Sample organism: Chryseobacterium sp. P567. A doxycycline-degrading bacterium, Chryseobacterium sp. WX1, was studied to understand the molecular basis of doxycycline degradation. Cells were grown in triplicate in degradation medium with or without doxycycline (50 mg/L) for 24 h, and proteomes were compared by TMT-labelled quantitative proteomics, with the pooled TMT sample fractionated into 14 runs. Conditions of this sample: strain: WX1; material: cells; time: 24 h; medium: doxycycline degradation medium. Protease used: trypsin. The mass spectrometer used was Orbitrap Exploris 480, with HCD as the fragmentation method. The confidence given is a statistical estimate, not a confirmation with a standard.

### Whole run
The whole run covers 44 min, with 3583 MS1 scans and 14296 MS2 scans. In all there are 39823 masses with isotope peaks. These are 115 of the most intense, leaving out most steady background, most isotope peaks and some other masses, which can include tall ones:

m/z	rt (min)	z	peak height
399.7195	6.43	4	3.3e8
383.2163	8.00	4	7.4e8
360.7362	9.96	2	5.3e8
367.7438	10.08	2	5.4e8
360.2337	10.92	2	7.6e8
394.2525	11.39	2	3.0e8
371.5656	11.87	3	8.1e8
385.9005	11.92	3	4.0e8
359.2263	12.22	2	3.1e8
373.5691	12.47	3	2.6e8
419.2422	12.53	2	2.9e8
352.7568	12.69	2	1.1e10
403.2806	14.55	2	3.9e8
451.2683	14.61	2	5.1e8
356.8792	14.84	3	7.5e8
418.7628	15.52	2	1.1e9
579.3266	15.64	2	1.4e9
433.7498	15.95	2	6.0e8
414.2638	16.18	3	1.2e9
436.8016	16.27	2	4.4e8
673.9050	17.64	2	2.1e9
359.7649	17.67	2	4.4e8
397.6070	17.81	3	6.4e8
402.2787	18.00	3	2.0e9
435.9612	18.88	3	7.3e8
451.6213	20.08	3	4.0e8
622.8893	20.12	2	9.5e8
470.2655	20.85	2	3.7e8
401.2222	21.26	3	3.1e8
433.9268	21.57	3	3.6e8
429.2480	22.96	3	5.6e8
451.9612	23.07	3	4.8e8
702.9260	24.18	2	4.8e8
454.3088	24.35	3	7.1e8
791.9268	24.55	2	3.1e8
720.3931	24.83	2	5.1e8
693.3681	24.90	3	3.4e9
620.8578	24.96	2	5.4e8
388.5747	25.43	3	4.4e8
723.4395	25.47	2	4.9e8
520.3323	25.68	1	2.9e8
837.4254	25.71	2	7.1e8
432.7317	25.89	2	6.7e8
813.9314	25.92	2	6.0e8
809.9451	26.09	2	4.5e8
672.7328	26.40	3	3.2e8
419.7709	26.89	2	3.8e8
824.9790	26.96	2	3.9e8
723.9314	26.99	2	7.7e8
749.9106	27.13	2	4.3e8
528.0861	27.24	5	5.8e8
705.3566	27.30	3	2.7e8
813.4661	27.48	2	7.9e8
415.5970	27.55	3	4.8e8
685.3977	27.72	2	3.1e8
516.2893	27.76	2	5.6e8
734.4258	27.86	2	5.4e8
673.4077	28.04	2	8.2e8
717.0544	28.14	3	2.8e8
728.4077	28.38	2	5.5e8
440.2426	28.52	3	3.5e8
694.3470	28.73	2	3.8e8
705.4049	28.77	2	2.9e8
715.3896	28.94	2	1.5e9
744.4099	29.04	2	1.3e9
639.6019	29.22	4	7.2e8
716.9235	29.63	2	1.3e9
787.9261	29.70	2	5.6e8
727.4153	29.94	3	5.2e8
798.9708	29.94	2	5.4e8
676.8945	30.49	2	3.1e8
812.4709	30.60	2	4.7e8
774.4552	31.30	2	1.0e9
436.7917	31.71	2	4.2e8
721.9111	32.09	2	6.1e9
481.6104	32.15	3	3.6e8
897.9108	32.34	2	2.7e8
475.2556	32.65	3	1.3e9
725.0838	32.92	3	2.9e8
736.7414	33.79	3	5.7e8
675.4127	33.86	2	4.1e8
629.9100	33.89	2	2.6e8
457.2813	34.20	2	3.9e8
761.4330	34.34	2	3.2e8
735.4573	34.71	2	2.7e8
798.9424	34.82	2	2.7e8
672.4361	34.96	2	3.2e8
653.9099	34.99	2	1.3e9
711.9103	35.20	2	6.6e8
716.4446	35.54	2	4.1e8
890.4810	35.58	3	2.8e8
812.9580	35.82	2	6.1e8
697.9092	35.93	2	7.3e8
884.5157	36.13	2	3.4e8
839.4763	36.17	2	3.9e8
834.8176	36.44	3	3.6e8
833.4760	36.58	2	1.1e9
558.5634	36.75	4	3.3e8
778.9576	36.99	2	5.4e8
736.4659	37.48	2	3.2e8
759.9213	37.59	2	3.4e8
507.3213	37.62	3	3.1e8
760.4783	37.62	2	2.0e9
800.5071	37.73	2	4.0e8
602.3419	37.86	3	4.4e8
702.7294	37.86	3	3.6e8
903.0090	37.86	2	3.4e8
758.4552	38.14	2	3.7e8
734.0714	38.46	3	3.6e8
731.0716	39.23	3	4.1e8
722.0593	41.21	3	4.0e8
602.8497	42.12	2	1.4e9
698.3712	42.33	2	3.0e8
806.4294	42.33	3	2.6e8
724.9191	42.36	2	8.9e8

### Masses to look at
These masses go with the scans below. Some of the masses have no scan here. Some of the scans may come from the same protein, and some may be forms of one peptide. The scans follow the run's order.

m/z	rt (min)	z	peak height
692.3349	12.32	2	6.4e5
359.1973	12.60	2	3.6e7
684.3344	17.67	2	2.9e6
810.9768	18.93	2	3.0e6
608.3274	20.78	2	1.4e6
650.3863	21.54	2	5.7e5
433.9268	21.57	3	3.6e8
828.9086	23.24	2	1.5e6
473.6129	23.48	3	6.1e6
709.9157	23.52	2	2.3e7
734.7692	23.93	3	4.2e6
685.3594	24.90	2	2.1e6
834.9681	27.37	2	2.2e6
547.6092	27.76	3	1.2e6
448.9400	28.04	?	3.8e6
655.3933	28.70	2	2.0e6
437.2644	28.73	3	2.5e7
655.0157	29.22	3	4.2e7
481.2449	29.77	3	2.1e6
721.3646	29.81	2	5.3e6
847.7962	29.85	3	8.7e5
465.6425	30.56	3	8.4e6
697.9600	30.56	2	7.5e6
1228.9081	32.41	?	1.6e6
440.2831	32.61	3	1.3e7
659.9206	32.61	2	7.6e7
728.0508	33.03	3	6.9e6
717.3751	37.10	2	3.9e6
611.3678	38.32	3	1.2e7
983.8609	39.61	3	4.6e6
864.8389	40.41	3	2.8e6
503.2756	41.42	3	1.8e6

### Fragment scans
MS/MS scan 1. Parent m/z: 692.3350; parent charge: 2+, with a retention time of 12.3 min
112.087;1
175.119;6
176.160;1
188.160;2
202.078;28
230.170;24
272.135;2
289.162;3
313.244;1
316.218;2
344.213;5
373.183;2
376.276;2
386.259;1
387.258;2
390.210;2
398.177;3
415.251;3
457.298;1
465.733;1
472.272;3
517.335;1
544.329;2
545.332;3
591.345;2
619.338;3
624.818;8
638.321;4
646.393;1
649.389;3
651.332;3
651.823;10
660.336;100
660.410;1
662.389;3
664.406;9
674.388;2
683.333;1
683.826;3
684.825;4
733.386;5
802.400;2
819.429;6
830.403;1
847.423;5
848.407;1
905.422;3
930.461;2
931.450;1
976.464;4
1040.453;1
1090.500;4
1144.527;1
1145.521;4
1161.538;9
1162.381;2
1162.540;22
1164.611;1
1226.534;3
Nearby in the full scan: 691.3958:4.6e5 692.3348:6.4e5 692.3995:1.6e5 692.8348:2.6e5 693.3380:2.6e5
Fragment annotation: 112.087: imm. R-NH3, 175.119: y1, 230.170: cleaved tag, 272.135: y2-NH3, 289.162: y2, 316.218: a1, 344.213: b1, 373.183: y3-NH3, 387.258: a2, 390.210: y3, 415.251: b2, 472.272: b3, 591.345: a4, 619.338: b4, 660.336: prec-CH4SO^2, 683.333: prec-H2O^2, 683.826: prec-NH3^2, 733.386: b5, 819.429: a6, 830.403: b6-NH3, 847.423: b6, 848.407: y7-CH4SO, 905.422: y8-CH4SO, 930.461: b7-CH4SO, 976.464: y9-CH4SO, 1040.453: y9
Sequences that fit:
1) (+229.16)-NAGFNNM(+15.99)TNR	99%

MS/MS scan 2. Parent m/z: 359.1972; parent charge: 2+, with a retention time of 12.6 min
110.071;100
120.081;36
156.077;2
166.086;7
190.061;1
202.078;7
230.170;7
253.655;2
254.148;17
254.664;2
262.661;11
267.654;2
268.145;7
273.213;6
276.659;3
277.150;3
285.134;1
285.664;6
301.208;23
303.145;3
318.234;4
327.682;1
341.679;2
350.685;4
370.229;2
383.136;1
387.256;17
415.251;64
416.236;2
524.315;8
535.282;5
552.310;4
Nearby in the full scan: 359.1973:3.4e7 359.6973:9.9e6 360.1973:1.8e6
Fragment annotation: no assignments
Sequences that fit: unassigned

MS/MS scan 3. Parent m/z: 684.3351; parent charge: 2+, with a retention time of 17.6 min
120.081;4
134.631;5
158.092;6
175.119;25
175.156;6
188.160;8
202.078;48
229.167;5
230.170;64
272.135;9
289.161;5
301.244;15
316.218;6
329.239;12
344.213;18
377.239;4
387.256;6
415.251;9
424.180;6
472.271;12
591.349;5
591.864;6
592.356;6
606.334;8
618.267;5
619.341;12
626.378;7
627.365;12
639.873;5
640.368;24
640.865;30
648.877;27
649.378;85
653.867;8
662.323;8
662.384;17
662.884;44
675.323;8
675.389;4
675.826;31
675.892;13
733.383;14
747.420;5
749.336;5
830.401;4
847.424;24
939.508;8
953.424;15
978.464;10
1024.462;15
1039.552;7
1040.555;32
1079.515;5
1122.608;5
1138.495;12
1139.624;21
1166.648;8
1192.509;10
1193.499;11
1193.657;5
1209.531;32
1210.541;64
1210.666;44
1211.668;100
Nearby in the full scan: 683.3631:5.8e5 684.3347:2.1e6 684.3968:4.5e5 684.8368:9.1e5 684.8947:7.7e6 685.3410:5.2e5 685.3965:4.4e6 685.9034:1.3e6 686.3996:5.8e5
Compared with scan 1, this peptide measures about 16.00 Da lighter. Shared peaks include scan 1's b1, b2, b3, b4, b5, b6, y1 and y2. Moved by the same mass: scan 1's y9 to 1024.462.
Fragment annotation: 120.081: imm. F, 158.092: y1-NH3, 175.119: y1, 230.170: cleaved tag, 272.135: y2-NH3, 289.161: y2, 316.218: a1, 344.213: b1, 387.256: a2, 415.251: b2, 472.271: b3, 591.349: a4, 618.267: y5-NH3, 619.341: b4, 675.826: prec-NH3^2, 733.383: b5, 749.336: y6, 830.401: b6-NH3, 847.424: b6, 953.424: y8, 978.464: b7, 1024.462: y9, 1079.515: b8
Sequences that fit:
1) (+229.16)-NAGFNNMTNR	99%

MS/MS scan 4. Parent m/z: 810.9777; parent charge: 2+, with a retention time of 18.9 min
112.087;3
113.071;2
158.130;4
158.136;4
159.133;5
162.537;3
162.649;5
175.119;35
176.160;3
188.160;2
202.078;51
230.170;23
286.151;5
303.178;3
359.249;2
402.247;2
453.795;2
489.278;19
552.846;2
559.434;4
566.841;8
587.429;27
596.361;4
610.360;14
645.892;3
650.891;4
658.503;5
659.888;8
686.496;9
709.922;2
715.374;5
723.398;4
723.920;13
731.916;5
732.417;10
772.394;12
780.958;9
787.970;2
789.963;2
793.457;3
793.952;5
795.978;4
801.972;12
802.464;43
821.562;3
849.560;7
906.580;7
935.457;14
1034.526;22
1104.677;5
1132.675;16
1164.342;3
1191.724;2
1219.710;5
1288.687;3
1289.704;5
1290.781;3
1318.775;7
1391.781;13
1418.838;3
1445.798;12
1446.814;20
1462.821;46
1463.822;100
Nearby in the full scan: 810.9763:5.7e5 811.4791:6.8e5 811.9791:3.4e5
Fragment annotation: 112.087: imm. R-NH3, 175.119: y1, 230.170: cleaved tag, 286.151: y2-NH3, 303.178: y2, 402.247: y3, 489.278: y4, 559.434: a1, 566.841: b6^2, 587.429: b1, 610.360: b7^2, 650.891: b8-H2O^2, 658.503: a2, 659.888: b8^2, 686.496: b2, 715.374: y6, 723.920: b9^2, 772.394: y7, 801.972: prec-H2O^2, 802.464: prec-NH3^2, 821.562: a3, 849.560: b3, 906.580: b4, 935.457: y8, 1034.526: y9, 1104.677: a6, 1132.675: b6, 1219.710: b7, 1290.781: a8, 1318.775: b8
Sequences that fit:
1) (+229.16)-K(+229.16)VYGPESVQR	98%

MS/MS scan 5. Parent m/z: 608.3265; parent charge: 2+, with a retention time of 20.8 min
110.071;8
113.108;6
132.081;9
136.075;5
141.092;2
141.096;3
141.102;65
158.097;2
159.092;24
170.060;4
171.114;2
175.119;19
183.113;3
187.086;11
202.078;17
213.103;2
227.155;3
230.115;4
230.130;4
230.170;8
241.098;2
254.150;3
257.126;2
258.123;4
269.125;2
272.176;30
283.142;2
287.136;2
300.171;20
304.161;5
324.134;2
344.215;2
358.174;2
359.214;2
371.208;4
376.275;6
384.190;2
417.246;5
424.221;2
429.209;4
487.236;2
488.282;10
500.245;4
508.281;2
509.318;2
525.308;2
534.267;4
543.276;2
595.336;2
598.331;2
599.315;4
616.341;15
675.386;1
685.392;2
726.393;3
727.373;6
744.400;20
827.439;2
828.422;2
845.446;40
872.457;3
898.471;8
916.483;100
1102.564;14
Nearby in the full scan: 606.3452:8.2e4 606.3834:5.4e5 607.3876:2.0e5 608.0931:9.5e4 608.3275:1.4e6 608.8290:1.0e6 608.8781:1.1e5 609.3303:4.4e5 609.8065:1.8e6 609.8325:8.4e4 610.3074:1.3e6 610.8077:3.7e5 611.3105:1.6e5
Fragment annotation: 159.092: imm. W, 175.119: y1, 230.115: internal TQ, 230.130: internal WA-CO, 257.126: internal QQ, 258.123: internal WA, 272.176: a2, 287.136: y2-NH3, 300.171: b2, 304.161: y2, 358.174: internal TQQ, 371.208: b3, 417.246: y3, 429.209: internal ATQQ, 488.282: y4, 543.276: y9-NH3^2, 598.331: y5-H2O, 616.341: y5, 726.393: y6-H2O, 727.373: y6-NH3, 744.400: y6, 827.439: y7-H2O, 828.422: y7-NH3, 845.446: y7, 898.471: y8-H2O, 916.483: y8, 1102.564: y9
Sequences that fit:
1) IWATQQAIER	99%

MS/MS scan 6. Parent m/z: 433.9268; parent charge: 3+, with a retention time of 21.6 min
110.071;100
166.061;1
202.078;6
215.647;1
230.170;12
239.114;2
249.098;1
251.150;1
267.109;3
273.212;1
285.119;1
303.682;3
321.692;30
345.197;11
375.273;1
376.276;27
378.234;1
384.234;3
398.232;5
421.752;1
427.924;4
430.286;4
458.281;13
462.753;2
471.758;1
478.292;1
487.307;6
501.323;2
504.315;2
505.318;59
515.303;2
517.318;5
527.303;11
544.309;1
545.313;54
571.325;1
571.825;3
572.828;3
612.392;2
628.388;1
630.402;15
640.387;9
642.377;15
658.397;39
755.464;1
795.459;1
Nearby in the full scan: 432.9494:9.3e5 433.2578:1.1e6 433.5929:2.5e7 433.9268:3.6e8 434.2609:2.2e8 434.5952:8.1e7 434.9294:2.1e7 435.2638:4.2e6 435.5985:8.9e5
Fragment annotation: 110.071: imm. H, 230.170: cleaved tag, 239.114: internal HE-CO, 249.098: internal HE-H2O, 251.150: internal LH, 267.109: internal HE, 321.692: y3^2, 345.197: b1, 376.276: y1, 378.234: y4^2, 398.232: b5^2, 421.752: y5^2, 427.924: prec-H2O^3, 430.286: a2, 458.281: b2, 462.753: b6^2, 478.292: y6^2, 487.307: y2-H2O, 505.318: y2, 517.318: a3, 527.303: b3-H2O, 545.313: b3, 630.402: a4, 640.387: b4-H2O, 642.377: y3, 658.397: b4, 755.464: y4, 795.459: b5
Sequences that fit:
1) (+229.16)-DISLHEK(+229.16)	99%

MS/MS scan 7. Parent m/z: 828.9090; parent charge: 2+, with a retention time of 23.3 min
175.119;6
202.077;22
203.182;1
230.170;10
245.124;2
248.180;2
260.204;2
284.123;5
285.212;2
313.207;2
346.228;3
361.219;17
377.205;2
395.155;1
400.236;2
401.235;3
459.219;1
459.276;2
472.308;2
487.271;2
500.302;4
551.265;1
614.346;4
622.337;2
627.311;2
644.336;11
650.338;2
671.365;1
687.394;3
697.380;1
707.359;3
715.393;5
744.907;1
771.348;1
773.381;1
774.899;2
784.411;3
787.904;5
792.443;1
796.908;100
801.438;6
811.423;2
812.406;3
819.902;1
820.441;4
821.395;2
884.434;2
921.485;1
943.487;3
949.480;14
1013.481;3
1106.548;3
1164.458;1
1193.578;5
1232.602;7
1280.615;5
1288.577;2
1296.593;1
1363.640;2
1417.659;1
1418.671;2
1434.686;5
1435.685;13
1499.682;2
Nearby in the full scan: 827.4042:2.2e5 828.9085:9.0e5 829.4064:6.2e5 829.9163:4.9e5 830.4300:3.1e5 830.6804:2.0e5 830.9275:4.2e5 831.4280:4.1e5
Fragment annotation: 175.119: y1, 230.170: cleaved tag, 245.124: y2-NH3, 284.123: internal PAD, 361.219: y3, 377.205: b1, 395.155: internal SSYG, 400.236: b2-CH4SO, 459.219: y4-NH3, 487.271: b3-CH4SO, 551.265: b3, 627.311: y6-NH3, 644.336: y6, 650.338: b4-CH4SO, 707.359: b5-CH4SO, 771.348: b5, 773.381: y7, 796.908: prec-CH4SO^2, 819.902: prec-H2O^2, 820.441: b6-CH4SO, 884.434: b6, 943.487: y9, 949.480: b7-CH4SO, 1013.481: b7, 1106.548: y10, 1193.578: y11, 1232.602: b10-CH4SO, 1280.615: y12, 1296.593: b10
Sequences that fit:
1) (+229.16)-M(+15.99)SSYGLEPADVSR	99%

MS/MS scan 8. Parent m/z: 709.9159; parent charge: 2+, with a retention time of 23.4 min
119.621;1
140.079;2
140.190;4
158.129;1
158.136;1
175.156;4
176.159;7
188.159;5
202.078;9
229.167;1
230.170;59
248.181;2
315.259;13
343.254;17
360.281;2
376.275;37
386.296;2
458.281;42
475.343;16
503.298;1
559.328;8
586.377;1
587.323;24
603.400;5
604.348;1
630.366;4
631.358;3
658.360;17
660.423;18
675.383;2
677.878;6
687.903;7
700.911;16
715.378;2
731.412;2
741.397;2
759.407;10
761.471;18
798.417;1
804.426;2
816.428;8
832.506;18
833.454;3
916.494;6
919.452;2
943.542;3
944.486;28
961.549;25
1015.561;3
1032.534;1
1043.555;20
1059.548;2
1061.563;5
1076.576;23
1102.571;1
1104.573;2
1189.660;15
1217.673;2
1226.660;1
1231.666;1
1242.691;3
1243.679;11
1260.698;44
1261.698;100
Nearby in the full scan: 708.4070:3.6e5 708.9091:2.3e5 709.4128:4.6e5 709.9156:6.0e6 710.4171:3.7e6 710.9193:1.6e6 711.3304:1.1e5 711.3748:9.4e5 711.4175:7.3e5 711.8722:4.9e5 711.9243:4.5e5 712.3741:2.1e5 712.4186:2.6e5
Fragment annotation: 230.170: cleaved tag, 315.259: a1, 343.254: b1, 376.275: y1, 458.281: b2, 475.343: y2, 559.328: a3, 586.377: y3-NH3, 587.323: b3, 603.400: y3, 630.366: a4, 658.360: b4, 660.423: y4, 700.911: prec-H2O^2, 731.412: a5, 741.397: b5-H2O, 759.407: b5, 761.471: y5, 798.417: b6-H2O, 816.428: b6, 832.506: y6, 916.494: a7, 943.542: y7-H2O, 944.486: b7, 961.549: y7, 1015.561: a8, 1043.555: b8, 1059.548: y8-NH3, 1076.576: y8
Sequences that fit:
1) (+229.16)-LDEATGQVK(+229.16)	99%

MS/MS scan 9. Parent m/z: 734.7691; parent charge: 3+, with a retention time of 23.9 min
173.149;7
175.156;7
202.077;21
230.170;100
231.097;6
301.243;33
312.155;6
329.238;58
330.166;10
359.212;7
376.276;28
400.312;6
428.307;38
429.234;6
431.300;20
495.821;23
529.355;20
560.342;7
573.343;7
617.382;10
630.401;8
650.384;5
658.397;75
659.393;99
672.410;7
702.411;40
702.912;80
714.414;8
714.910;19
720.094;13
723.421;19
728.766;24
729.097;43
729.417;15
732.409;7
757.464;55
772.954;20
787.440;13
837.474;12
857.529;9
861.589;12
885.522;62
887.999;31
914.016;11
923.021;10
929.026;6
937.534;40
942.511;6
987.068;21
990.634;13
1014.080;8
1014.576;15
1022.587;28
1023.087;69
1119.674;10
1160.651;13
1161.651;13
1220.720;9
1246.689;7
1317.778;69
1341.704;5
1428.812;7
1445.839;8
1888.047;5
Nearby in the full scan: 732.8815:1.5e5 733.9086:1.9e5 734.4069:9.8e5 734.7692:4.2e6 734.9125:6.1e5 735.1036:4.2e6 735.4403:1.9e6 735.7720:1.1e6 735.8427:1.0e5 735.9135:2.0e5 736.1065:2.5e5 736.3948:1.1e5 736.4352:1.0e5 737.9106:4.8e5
Fragment annotation: 230.170: cleaved tag, 231.097: internal TE, 301.243: a1, 312.155: internal VTE-H2O, 329.238: b1, 330.166: internal VTE, 376.276: y1, 400.312: a2, 428.307: b2, 429.234: internal VTEV, 431.300: y3^2, 495.821: y4^2, 529.355: b3, 560.342: y5^2, 630.401: a4, 650.384: y7-H2O^2, 658.397: b4, 659.393: y7^2, 714.414: y8-H2O^2, 714.910: y8-NH3^2, 723.421: y8^2, 728.766: prec-H2O^3, 729.097: prec-NH3^3, 757.464: b5, 772.954: y9^2, 837.474: y10^2, 857.529: a6, 861.589: y3, 885.522: b6, 887.999: y11^2, 914.016: b12^2, 929.026: y12-NH3^2, 937.534: y12^2, 942.511: internal PTEEQK(+229.16), 990.634: y4, 1119.674: y5, 1220.720: y6, 1317.778: y7, 1341.704: b10, 1428.812: y8-NH3, 1445.839: y8
Sequences that fit:
1) (+229.16)-VVTEVQPTEEQK(+229.16)K(+229.16)	99%

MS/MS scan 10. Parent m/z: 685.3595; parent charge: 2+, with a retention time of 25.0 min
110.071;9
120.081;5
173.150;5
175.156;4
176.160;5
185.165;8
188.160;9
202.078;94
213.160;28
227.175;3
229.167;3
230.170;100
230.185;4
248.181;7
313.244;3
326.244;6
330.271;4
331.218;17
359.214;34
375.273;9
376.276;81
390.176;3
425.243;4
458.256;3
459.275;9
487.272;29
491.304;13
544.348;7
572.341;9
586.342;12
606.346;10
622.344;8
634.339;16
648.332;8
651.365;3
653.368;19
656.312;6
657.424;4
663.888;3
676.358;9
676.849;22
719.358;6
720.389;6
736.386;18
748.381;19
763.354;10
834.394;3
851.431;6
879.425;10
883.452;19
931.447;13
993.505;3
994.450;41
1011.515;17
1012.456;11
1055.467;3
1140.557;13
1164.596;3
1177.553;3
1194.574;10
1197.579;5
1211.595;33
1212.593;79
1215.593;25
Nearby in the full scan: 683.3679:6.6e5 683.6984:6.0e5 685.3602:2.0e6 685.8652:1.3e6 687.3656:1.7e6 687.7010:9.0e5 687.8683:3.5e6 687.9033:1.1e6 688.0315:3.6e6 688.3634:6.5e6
Fragment annotation: 120.081: imm. F, 230.170: cleaved tag, 331.218: a1, 359.214: b1, 376.276: y1, 390.176: internal QFN, 459.275: a2, 487.272: b2, 491.304: y2, 606.346: a3, 622.344: y3, 634.339: b3, 676.358: prec-H2O^2, 676.849: prec-NH3^2, 719.358: y4-NH3, 720.389: a4, 736.386: y4, 748.381: b4, 851.431: a5, 879.425: b5, 883.452: y5, 993.505: y6-H2O, 994.450: b6, 1011.515: y6
Sequences that fit:
1) (+229.16)-EQFNMDK(+229.16)	99%

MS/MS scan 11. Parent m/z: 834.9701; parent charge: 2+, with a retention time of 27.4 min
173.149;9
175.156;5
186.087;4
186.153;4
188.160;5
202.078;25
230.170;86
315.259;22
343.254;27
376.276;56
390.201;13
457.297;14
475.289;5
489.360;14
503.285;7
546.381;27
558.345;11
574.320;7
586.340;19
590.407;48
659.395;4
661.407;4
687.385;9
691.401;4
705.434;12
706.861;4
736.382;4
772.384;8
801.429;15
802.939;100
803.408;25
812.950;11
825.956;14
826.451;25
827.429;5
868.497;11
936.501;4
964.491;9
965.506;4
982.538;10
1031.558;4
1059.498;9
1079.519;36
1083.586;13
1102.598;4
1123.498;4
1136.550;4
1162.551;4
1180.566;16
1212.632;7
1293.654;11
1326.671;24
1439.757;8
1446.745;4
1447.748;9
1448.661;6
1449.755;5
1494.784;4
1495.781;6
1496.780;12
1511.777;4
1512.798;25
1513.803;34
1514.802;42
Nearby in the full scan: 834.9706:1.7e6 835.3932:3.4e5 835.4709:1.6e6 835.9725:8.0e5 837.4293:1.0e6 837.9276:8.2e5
Fragment annotation: 230.170: cleaved tag, 315.259: a1, 343.254: b1, 376.276: y1, 457.297: b2, 489.360: y2, 558.345: a3, 586.340: b3, 590.407: y3, 659.395: a4, 687.385: b4, 705.434: y4, 801.429: b5, 825.956: prec-H2O^2, 826.451: prec-NH3^2, 868.497: y5, 936.501: a6, 964.491: b6, 965.506: y6-NH3, 982.538: y6, 1079.519: b7, 1083.586: y7, 1162.551: b8-H2O, 1180.566: b8, 1212.632: y8, 1293.654: b9, 1326.671: y9
Sequences that fit:
1) (+229.16)-INETNYDTIK(+229.16)	90%

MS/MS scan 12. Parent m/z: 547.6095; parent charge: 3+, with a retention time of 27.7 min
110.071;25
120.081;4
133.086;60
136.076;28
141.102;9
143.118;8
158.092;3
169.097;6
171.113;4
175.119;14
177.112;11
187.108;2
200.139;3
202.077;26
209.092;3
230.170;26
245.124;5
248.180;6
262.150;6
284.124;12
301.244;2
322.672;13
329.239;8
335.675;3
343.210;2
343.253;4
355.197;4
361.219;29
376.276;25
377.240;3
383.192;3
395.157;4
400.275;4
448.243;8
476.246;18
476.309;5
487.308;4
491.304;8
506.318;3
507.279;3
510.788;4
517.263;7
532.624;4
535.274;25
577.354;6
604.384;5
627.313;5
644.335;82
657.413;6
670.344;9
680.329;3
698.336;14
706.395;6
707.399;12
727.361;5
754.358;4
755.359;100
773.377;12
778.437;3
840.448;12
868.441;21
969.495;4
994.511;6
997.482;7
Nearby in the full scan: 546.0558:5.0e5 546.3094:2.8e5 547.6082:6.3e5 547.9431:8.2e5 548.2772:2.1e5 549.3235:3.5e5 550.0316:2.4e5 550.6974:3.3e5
Relative to scan 7, the neutral mass is about 16.00 Da lighter. Recurring here: that scan's y1, y3, y6 and y7. Moved by the same mass: scan 7's b3 to 535.274, b5 to 755.359, b6 to 868.441, b7 to 997.482.
Fragment annotation: 136.076: imm. Y, 141.102: internal PA-CO, 143.118: internal GL-CO, 158.092: y1-NH3, 169.097: internal PA, 171.113: internal GL, 175.119: y1, 187.108: internal VS, 230.170: cleaved tag, 245.124: y2-NH3, 262.150: y2, 284.124: internal PAD, 322.672: y6^2, 343.210: y3-H2O, 361.219: y3, 383.192: internal PADV, 395.157: internal SSYG, 448.243: b2, 476.246: y4, 507.279: a3, 517.263: b3-H2O, 535.274: b3, 627.313: y6-NH3, 644.335: y6, 670.344: a4, 680.329: b4-H2O, 698.336: b4, 727.361: a5, 755.359: b5, 773.377: y7, 840.448: a6, 868.441: b6, 969.495: a7, 997.482: b7
Sequences that fit:
1) (+229.16)-MSSYGLEPADVSR	99%

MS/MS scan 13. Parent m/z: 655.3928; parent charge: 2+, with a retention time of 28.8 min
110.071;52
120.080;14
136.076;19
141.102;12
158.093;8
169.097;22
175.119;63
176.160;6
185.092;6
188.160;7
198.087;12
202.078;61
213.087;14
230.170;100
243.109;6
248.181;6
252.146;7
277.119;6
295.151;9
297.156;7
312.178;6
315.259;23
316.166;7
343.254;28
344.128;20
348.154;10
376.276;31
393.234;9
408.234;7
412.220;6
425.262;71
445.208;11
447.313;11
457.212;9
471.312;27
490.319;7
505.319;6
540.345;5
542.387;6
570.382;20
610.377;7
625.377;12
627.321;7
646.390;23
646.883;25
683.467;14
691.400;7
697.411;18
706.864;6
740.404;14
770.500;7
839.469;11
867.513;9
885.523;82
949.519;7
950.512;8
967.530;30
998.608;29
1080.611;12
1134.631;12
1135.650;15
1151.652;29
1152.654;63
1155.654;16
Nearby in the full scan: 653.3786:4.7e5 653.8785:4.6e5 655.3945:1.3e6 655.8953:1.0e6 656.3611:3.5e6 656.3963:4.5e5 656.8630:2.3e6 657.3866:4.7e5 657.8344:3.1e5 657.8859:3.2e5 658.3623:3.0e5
Fragment annotation: 110.071: imm. H, 158.093: y1-NH3, 175.119: y1, 230.170: cleaved tag, 295.151: y2-NH3, 312.178: y2, 315.259: a1, 343.254: b1, 408.234: y3-NH3, 425.262: y3, 471.312: b2, 542.387: a3, 570.382: b3, 627.321: y5, 646.390: prec-H2O^2, 646.883: prec-NH3^2, 683.467: b4, 740.404: y6, 770.500: b5, 839.469: y7, 867.513: b6-H2O, 885.523: b6, 949.519: y8-H2O, 950.512: y8-NH3, 967.530: y8, 998.608: b7
Sequences that fit:
1) (+229.16)-IQVISDLHR	99%

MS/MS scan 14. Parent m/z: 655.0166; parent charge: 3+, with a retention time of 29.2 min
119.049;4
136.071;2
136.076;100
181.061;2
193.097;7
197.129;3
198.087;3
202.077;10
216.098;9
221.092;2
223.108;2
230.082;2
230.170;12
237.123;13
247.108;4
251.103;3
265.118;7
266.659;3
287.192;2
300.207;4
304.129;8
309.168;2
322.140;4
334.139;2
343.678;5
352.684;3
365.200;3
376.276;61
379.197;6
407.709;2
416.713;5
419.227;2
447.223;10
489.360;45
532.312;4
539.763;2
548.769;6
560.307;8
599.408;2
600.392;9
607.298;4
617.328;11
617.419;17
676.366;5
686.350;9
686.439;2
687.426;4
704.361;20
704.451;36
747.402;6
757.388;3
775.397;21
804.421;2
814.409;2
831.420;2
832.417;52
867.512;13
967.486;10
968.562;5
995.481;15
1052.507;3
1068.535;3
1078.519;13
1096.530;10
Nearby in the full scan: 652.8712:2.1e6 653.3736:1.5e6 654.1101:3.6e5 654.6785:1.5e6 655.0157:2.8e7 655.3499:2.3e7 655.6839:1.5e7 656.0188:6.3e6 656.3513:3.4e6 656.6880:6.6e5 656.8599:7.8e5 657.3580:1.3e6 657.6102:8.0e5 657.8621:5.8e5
Fragment annotation: 136.076: imm. Y, 193.097: internal GY-CO, 198.087: internal SQ-H2O, 216.098: internal SQ, 221.092: internal GY, 223.108: internal YS-CO, 230.170: cleaved tag, 237.123: internal YT-CO, 247.108: internal YT-H2O, 251.103: internal YS, 265.118: internal YT, 287.192: b1, 304.129: internal GYT-H2O, 322.140: internal GYT, 376.276: y1, 419.227: a2, 447.223: b2, 489.360: y2, 532.312: a3, 560.307: b3, 599.408: y3-H2O, 600.392: y3-NH3, 617.328: b4, 617.419: y3, 676.366: a5, 686.350: b5-H2O, 686.439: y4-H2O, 687.426: y4-NH3, 704.361: b5, 704.451: y4, 747.402: a6, 757.388: b6-H2O, 775.397: b6, 804.421: a7, 814.409: b7-H2O, 832.417: b7, 867.512: y5, 967.486: a8, 968.562: y6, 995.481: b8, 1068.535: a9, 1078.519: b9-H2O, 1096.530: b9
Sequences that fit:
1) (+229.16)-GC(+57.02)IGSAGYTYSQIK(+229.16)	99%

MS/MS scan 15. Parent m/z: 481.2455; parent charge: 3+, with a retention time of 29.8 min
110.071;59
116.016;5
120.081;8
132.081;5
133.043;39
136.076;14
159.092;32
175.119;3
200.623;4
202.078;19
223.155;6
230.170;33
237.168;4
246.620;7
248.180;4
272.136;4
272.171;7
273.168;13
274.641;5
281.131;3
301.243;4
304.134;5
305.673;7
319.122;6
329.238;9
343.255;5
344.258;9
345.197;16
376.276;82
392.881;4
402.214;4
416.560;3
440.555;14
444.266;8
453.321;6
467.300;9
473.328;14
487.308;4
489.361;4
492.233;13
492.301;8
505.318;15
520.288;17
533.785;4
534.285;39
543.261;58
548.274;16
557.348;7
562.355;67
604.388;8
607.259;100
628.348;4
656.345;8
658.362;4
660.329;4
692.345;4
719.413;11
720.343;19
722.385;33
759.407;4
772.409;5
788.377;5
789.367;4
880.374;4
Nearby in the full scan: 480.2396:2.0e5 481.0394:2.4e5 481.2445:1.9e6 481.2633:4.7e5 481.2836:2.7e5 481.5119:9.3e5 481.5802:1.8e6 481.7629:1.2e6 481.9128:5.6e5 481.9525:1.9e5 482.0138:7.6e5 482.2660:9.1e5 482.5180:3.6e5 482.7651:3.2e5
Fragment annotation: 133.043: imm. C(cam), 159.092: imm. W, 230.170: cleaved tag, 273.168: y2-NH3^2, 345.197: b1, 376.276: y1, 492.233: b2, 543.261: b3-CH4SO, 562.355: y2, 607.259: b3, 656.345: b4-CH4SO, 692.345: a4, 720.343: b4, 722.385: y3, 880.374: b5
Sequences that fit:
1) (+229.16)-DM(+15.99)DLC(+57.02)WK(+229.16)	99%

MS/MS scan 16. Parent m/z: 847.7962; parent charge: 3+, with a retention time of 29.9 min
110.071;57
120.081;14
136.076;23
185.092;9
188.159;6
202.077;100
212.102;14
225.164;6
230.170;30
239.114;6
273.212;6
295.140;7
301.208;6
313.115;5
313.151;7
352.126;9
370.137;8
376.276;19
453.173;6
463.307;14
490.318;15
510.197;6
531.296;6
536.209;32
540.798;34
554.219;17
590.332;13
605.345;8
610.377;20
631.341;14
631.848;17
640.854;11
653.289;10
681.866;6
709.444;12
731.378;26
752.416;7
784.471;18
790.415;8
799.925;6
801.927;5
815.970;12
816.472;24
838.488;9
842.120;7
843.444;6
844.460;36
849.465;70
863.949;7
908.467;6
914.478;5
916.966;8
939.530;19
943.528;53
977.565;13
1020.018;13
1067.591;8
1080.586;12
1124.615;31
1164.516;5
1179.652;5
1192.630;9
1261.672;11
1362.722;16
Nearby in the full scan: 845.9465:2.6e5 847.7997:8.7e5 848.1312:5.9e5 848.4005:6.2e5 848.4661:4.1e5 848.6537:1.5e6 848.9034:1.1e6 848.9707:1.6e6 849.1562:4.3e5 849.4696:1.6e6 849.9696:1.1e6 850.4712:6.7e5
Fragment annotation: 110.071: imm. H, 120.081: imm. F, 230.170: cleaved tag, 239.114: internal TH, 273.212: a1, 301.208: b1, 376.276: y1, 463.307: y2, 531.296: b3, 540.798: b8^2, 590.332: b9^2, 610.377: y3, 631.341: y9^2, 631.848: b10-H2O^2, 640.854: b10^2, 681.866: y10^2, 709.444: y4, 731.378: b5, 799.925: y12^2, 801.927: b13^2, 838.488: y5, 842.120: prec-NH3^3, 843.444: b14-H2O^2, 844.460: b6, 849.465: y13^2, 908.467: b15-NH3^2, 916.966: b15^2, 939.530: y6, 943.528: b7, 1067.591: y7, 1080.586: b8, 1124.615: y8, 1179.652: b9, 1261.672: y9, 1362.722: y10
Sequences that fit:
1) (+229.16)-ATEAELVHVTHGQTEVFSK(+229.16)	50%
2) (+229.16)-ATEAEIVHVTHGQTEVFSK(+229.16)	50%

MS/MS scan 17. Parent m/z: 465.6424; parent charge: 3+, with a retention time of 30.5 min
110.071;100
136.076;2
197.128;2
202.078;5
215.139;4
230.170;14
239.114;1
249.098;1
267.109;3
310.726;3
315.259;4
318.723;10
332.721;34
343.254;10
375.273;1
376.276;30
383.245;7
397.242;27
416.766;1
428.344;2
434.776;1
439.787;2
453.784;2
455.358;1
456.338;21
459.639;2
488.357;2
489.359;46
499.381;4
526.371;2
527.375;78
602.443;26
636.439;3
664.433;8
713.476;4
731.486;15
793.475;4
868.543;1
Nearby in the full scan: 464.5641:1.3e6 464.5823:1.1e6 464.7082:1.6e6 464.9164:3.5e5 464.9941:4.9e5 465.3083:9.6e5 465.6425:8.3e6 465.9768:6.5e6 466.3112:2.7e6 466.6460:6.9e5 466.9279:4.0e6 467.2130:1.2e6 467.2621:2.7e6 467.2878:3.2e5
Fragment annotation: 110.071: imm. H, 230.170: cleaved tag, 239.114: internal HE-CO, 249.098: internal HE-H2O, 267.109: internal HE, 315.259: a1, 332.721: b4^2, 343.254: b1, 376.276: y1, 397.242: b5^2, 428.344: a2, 434.776: y5^2, 453.784: b6^2, 456.338: b2, 459.639: prec-H2O^3, 489.359: y2, 499.381: a3, 527.375: b3, 602.443: y3, 636.439: a4, 664.433: b4, 713.476: y4-H2O, 731.486: y4, 793.475: b5, 868.543: y5
Sequences that fit:
1) (+229.16)-IIAHEILK(+229.16)	98%

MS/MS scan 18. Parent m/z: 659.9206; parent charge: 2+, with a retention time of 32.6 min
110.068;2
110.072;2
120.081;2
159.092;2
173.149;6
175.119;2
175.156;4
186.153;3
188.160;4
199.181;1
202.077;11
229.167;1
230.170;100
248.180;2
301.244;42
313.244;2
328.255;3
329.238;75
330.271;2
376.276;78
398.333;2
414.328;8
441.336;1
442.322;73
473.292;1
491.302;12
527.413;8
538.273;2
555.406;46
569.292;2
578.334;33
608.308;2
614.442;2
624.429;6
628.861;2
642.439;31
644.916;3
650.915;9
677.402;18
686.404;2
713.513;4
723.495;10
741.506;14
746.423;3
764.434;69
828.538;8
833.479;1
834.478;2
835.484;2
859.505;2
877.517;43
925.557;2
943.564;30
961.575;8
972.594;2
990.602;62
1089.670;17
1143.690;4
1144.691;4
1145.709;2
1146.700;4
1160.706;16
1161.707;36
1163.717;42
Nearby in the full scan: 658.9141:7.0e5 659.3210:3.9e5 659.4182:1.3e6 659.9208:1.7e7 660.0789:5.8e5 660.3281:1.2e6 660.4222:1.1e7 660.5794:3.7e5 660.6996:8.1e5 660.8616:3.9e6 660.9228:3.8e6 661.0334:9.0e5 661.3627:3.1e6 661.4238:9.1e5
Fragment annotation: 230.170: cleaved tag, 301.244: a1, 329.238: b1, 376.276: y1, 414.328: a2, 442.322: b2, 473.292: y2-H2O, 491.302: y2, 527.413: a3, 555.406: b3, 578.334: y3, 614.442: a4, 624.429: b4-H2O, 642.439: b4, 650.915: prec-H2O^2, 677.402: y4, 713.513: a5, 723.495: b5-H2O, 741.506: b5, 746.423: y5-H2O, 764.434: y5, 828.538: b6, 859.505: y6-H2O, 877.517: y6, 925.557: b7-H2O, 943.564: b7, 972.594: y7-H2O, 990.602: y7
Sequences that fit:
1) (+229.16)-VLISVSDK(+229.16)	99%

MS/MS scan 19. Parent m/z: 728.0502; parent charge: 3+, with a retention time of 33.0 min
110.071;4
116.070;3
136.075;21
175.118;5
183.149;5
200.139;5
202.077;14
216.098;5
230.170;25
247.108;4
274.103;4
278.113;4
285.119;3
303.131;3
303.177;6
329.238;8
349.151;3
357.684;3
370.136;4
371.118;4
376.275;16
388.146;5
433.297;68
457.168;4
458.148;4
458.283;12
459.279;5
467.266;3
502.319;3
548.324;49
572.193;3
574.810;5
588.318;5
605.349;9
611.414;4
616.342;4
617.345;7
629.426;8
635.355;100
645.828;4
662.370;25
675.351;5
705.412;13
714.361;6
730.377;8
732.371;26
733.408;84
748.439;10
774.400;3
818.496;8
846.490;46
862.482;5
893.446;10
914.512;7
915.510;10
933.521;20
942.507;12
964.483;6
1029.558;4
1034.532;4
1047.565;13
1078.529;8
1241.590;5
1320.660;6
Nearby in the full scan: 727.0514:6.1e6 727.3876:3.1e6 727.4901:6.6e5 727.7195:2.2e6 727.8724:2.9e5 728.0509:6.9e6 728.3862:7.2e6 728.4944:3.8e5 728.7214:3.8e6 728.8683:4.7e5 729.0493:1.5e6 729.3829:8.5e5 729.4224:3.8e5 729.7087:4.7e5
Fragment annotation: 216.098: internal NT, 230.170: cleaved tag, 274.103: internal TGD, 285.119: internal SNT-H2O, 303.131: internal SNT, 329.238: b1, 376.275: y1, 388.146: internal NTGD, 433.297: y2, 458.283: b2, 548.324: y3, 605.349: b3, 617.345: y4-H2O, 635.355: y4, 662.370: b4, 705.412: a5, 733.408: b5, 748.439: y5, 818.496: a6, 846.490: b6, 862.482: y6, 915.510: b7-H2O, 933.521: b7, 1029.558: b8-H2O, 1034.532: y8, 1047.565: b8, 1320.660: b11
Sequences that fit:
1) (+229.16)-VEFGAISNTGDNLSN(+0.98)GK(+229.16)	99%

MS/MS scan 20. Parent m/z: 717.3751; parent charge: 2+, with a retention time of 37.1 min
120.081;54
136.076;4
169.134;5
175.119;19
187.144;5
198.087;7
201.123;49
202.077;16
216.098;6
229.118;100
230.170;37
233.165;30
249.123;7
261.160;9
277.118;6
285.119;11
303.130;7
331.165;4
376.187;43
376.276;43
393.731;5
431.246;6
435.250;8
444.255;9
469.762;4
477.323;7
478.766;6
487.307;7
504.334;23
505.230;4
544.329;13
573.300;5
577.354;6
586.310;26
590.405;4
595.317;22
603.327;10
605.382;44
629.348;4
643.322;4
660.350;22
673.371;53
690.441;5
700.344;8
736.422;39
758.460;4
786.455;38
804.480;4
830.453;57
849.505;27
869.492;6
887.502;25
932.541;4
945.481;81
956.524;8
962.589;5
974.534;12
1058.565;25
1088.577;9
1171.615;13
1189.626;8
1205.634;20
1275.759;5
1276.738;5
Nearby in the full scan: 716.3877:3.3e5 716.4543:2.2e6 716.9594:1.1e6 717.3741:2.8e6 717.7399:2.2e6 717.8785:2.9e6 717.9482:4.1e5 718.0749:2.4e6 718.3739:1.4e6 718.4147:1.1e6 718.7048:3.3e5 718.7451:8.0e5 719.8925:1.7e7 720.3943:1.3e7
Fragment annotation: 120.081: imm. F, 175.119: y1, 201.123: a2, 229.118: b2, 233.165: internal FI-CO, 249.123: internal EF-CO, 261.160: internal FI, 277.118: internal EF, 376.187: b3, 505.230: internal EFID, 603.327: y5, 643.322: y6-NH3, 660.350: y6, 700.344: y7-NH3, 830.453: y8, 945.481: y9, 1058.565: y10, 1205.634: y11
Sequences that fit:
1) VEFIDIGGPSMLR	99%

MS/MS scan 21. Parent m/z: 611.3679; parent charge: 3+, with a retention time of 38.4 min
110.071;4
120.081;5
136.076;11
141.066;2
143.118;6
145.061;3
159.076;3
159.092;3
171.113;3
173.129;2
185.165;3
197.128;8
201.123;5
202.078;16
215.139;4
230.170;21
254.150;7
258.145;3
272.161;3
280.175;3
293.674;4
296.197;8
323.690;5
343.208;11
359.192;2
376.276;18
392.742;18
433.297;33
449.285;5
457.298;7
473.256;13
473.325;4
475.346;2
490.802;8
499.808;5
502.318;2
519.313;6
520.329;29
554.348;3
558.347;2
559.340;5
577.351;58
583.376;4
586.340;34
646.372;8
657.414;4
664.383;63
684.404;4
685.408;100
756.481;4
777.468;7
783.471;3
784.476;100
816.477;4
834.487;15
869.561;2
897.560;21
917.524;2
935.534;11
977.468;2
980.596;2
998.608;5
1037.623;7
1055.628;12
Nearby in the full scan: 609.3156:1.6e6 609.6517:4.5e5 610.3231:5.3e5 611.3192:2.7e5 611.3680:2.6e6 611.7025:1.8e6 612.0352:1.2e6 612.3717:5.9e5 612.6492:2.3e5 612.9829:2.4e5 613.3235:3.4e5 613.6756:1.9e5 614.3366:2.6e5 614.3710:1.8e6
Fragment annotation: 141.066: internal TG-H2O, 143.118: internal GL-CO, 145.061: internal SG, 159.076: internal TG, 171.113: internal GL, 173.129: internal LS-CO, 197.128: internal IT-H2O, 201.123: internal LS, 215.139: internal IT, 230.170: cleaved tag, 254.150: internal ITG-H2O, 258.145: internal GLS, 272.161: internal ITG, 280.175: y4-H2O^2, 323.690: y5-H2O^2, 359.192: internal TGLS, 376.276: y1, 433.297: y2, 473.256: b2, 502.318: y3-H2O, 520.329: y3, 558.347: a3, 559.340: y4-H2O, 577.351: y4, 586.340: b3, 646.372: y5-H2O, 657.414: a4, 664.383: y5, 685.408: b4, 756.481: a5, 777.468: y6, 784.476: b5, 816.477: y7-H2O, 834.487: y7, 869.561: a6, 897.560: b6, 917.524: y8-H2O, 935.534: y8, 980.596: b7-H2O, 998.608: b7, 1037.623: b8-H2O, 1055.628: b8
Sequences that fit:
1) (+229.16)-NELVVITGLSGSGK(+229.16)	99%

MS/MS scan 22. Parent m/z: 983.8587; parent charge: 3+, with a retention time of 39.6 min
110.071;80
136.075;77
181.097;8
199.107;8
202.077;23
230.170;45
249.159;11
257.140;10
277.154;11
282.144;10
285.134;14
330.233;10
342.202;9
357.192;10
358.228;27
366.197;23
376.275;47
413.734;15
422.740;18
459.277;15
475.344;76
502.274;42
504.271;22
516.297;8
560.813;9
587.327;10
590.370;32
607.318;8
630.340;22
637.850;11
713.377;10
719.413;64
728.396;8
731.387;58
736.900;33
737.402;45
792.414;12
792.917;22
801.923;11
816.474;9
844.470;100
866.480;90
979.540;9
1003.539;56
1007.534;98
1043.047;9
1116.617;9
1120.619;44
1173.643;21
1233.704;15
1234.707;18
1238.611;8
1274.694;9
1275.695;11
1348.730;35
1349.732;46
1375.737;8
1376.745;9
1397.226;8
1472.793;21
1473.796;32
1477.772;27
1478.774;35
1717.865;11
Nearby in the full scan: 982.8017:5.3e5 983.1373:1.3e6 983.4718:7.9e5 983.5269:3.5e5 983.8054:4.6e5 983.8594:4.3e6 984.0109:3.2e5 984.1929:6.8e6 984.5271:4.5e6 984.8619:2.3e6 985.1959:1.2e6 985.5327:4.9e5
Fragment annotation: 110.071: imm. H, 136.075: imm. Y, 181.097: internal PT-H2O, 199.107: internal PT, 230.170: cleaved tag, 249.159: internal LY-CO, 257.140: internal HF-CO, 277.154: internal LY, 285.134: internal HF, 330.233: a1, 342.202: internal ILD, 358.228: b1, 376.275: y1, 459.277: b2, 475.344: y2, 502.274: y6^2, 516.297: b3, 587.327: y8^2, 590.370: y3, 607.318: internal PTTGLH, 630.340: b4, 637.850: y9^2, 713.377: b5-H2O, 719.413: y4, 731.387: b5, 736.900: y11^2, 737.402: y11^2 M+1, 792.414: y12-H2O^2, 816.474: a6, 844.470: b6, 866.480: y5, 979.540: a7, 1003.539: y6, 1007.534: b7, 1116.617: y7, 1120.619: b8, 1173.643: y8, 1233.704: b9, 1234.707: b9 M+1, 1274.694: y9, 1275.695: y9 M+1, 1348.730: b10, 1349.732: b10 M+1, 1375.737: y10, 1376.745: y10 M+1, 1472.793: y11, 1473.796: y11 M+1, 1477.772: b11, 1478.774: b11 M+1
Sequences that fit:
1) (+229.16)-QTGNTLYILDEPTTGLHFEDVK(+229.16)	99%

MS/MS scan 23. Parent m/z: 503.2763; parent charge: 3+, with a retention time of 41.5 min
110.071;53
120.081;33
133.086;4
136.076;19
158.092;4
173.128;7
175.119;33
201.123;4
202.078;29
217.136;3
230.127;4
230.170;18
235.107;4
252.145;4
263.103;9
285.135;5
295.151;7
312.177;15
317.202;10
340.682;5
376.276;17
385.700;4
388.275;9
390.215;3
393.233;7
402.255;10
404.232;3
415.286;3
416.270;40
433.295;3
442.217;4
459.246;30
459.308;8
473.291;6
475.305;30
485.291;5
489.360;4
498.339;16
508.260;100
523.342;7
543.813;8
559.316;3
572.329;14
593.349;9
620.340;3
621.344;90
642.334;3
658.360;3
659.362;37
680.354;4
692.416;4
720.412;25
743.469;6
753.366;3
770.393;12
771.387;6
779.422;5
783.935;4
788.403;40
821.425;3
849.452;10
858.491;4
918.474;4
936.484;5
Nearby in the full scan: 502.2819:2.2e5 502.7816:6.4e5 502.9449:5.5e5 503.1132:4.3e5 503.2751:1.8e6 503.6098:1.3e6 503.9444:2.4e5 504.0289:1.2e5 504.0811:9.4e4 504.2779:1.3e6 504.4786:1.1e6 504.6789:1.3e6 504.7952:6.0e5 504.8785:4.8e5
Fragment annotation: 110.071: imm. H, 120.081: imm. F, 136.076: imm. Y, 158.092: y1-NH3, 173.128: internal SL-CO, 175.119: y1, 201.123: internal SL, 230.127: y3^2, 230.170: cleaved tag, 285.135: internal FH, 295.151: y2-NH3, 312.177: y2, 385.700: y6-H2O^2, 393.233: b1, 442.217: y3-NH3, 459.246: y3, 508.260: b2, 572.329: y4, 593.349: a3, 621.344: b3, 642.334: y5-NH3, 659.362: y5, 692.416: a4, 720.412: b4, 770.393: y6-H2O, 788.403: y6, 849.452: b5, 918.474: b6-H2O, 936.484: b6
Sequences that fit:
1) (+229.16)-YN(+0.98)LVESLFHR	99%

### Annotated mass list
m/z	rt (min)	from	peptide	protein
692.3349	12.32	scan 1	(+229.16)-NAGFNNM(+15.99)TNR	Efflux RND transporter permease subunit (A0A411DRR7)
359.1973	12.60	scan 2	unlabelled	-
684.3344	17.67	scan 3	(+229.16)-NAGFNNMTNR	Efflux RND transporter permease subunit (A0A411DRR7)
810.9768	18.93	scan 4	(+229.16)-K(+229.16)VYGPESVQR	Efflux RND transporter permease subunit (A0A411DRR7)
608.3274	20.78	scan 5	IWATQQAIER	purH
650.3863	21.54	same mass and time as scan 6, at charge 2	(+229.16)-DISLHEK(+229.16)	purH
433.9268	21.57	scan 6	(+229.16)-DISLHEK(+229.16)	purH
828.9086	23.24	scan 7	(+229.16)-M(+15.99)SSYGLEPADVSR	Efflux RND transporter permease subunit (A0A411DRR7)
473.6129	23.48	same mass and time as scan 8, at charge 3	(+229.16)-LDEATGQVK(+229.16)	Efflux RND transporter permease subunit (A0A411DRR7)
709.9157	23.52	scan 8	(+229.16)-LDEATGQVK(+229.16)	Efflux RND transporter permease subunit (A0A411DRR7)
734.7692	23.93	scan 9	(+229.16)-VVTEVQPTEEQK(+229.16)K(+229.16)	purH
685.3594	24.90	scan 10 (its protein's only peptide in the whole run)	(+229.16)-EQFNMDK(+229.16)	Glycosyl hydrolase (A0A411DT65) (rests on one peptide)
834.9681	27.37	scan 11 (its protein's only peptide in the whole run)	(+229.16)-INETNYDTIK(+229.16)	Uncharacterized protein (A0A411DM40) (rests on one peptide)
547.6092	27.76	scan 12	(+229.16)-MSSYGLEPADVSR	Efflux RND transporter permease subunit (A0A411DRR7)
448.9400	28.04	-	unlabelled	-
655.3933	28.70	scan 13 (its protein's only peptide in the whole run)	(+229.16)-IQVISDLHR	Phosphoesterase (A0A411DKW8) (rests on one peptide)
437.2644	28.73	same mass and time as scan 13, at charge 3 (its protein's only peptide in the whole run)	(+229.16)-IQVISDLHR	Phosphoesterase (A0A411DKW8) (rests on one peptide)
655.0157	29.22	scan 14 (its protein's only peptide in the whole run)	(+229.16)-GC(+57.02)IGSAGYTYSQIK(+229.16)	Uncharacterized protein (A0A411DIV3) (rests on one peptide)
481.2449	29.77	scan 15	(+229.16)-DM(+15.99)DLC(+57.02)WK(+229.16)	purH
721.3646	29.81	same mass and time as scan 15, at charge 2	(+229.16)-DM(+15.99)DLC(+57.02)WK(+229.16)	purH
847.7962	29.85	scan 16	(+229.16)-ATEAELVHVTHGQTEVFSK(+229.16) (I or L uncertain)	Ligase-associated DNA damage response exonuclease (A0AAD0YQ79)
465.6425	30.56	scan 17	(+229.16)-IIAHEILK(+229.16)	UvrABC system protein A (A0A0N0IVN5)
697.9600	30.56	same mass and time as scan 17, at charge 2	(+229.16)-IIAHEILK(+229.16)	UvrABC system protein A (A0A0N0IVN5)
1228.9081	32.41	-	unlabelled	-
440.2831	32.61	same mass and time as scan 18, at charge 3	(+229.16)-VLISVSDK(+229.16)	purH
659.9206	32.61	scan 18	(+229.16)-VLISVSDK(+229.16)	purH
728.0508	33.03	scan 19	(+229.16)-VEFGAISNTGDNLSN(+0.98)GK(+229.16)	Efflux RND transporter permease subunit (A0A411DRR7)
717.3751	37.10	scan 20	VEFIDIGGPSMLR	purH
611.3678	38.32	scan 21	(+229.16)-NELVVITGLSGSGK(+229.16)	UvrABC system protein A (A0A0N0IVN5)
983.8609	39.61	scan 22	(+229.16)-QTGNTLYILDEPTTGLHFEDVK(+229.16)	UvrABC system protein A (A0A0N0IVN5)
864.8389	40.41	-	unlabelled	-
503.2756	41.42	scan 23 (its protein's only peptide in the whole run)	(+229.16)-YN(+0.98)LVESLFHR	Universal stress protein (A0A411DRT4) (rests on one peptide)

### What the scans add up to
- Scans 1, 3, 4, 7, 8, 12 and 19: 5 peptides of Efflux RND transporter permease subunit (EU348_18560, A0A411DRR7, Chryseobacterium indologenes). These scans cover residues 195-207, 266-282, 331-339, 518-527 and 808-817 of its 1052 residues.
- Scans 5, 6, 9, 15, 18 and 20: 6 peptides of Bifunctional purine biosynthesis protein PurH (purH, A0A411DM61, Chryseobacterium indologenes). These scans cover residues 6-13, 113-132, 249-255, 381-393 and 429-438 of its 505 residues.
- Scans 17, 21 and 22: 3 peptides of UvrABC system protein A (AOB46_12885, A0A0N0IVN5, Chryseobacterium indologenes). These scans cover residues 28-41, 459-466 and 850-871 of its 942 residues.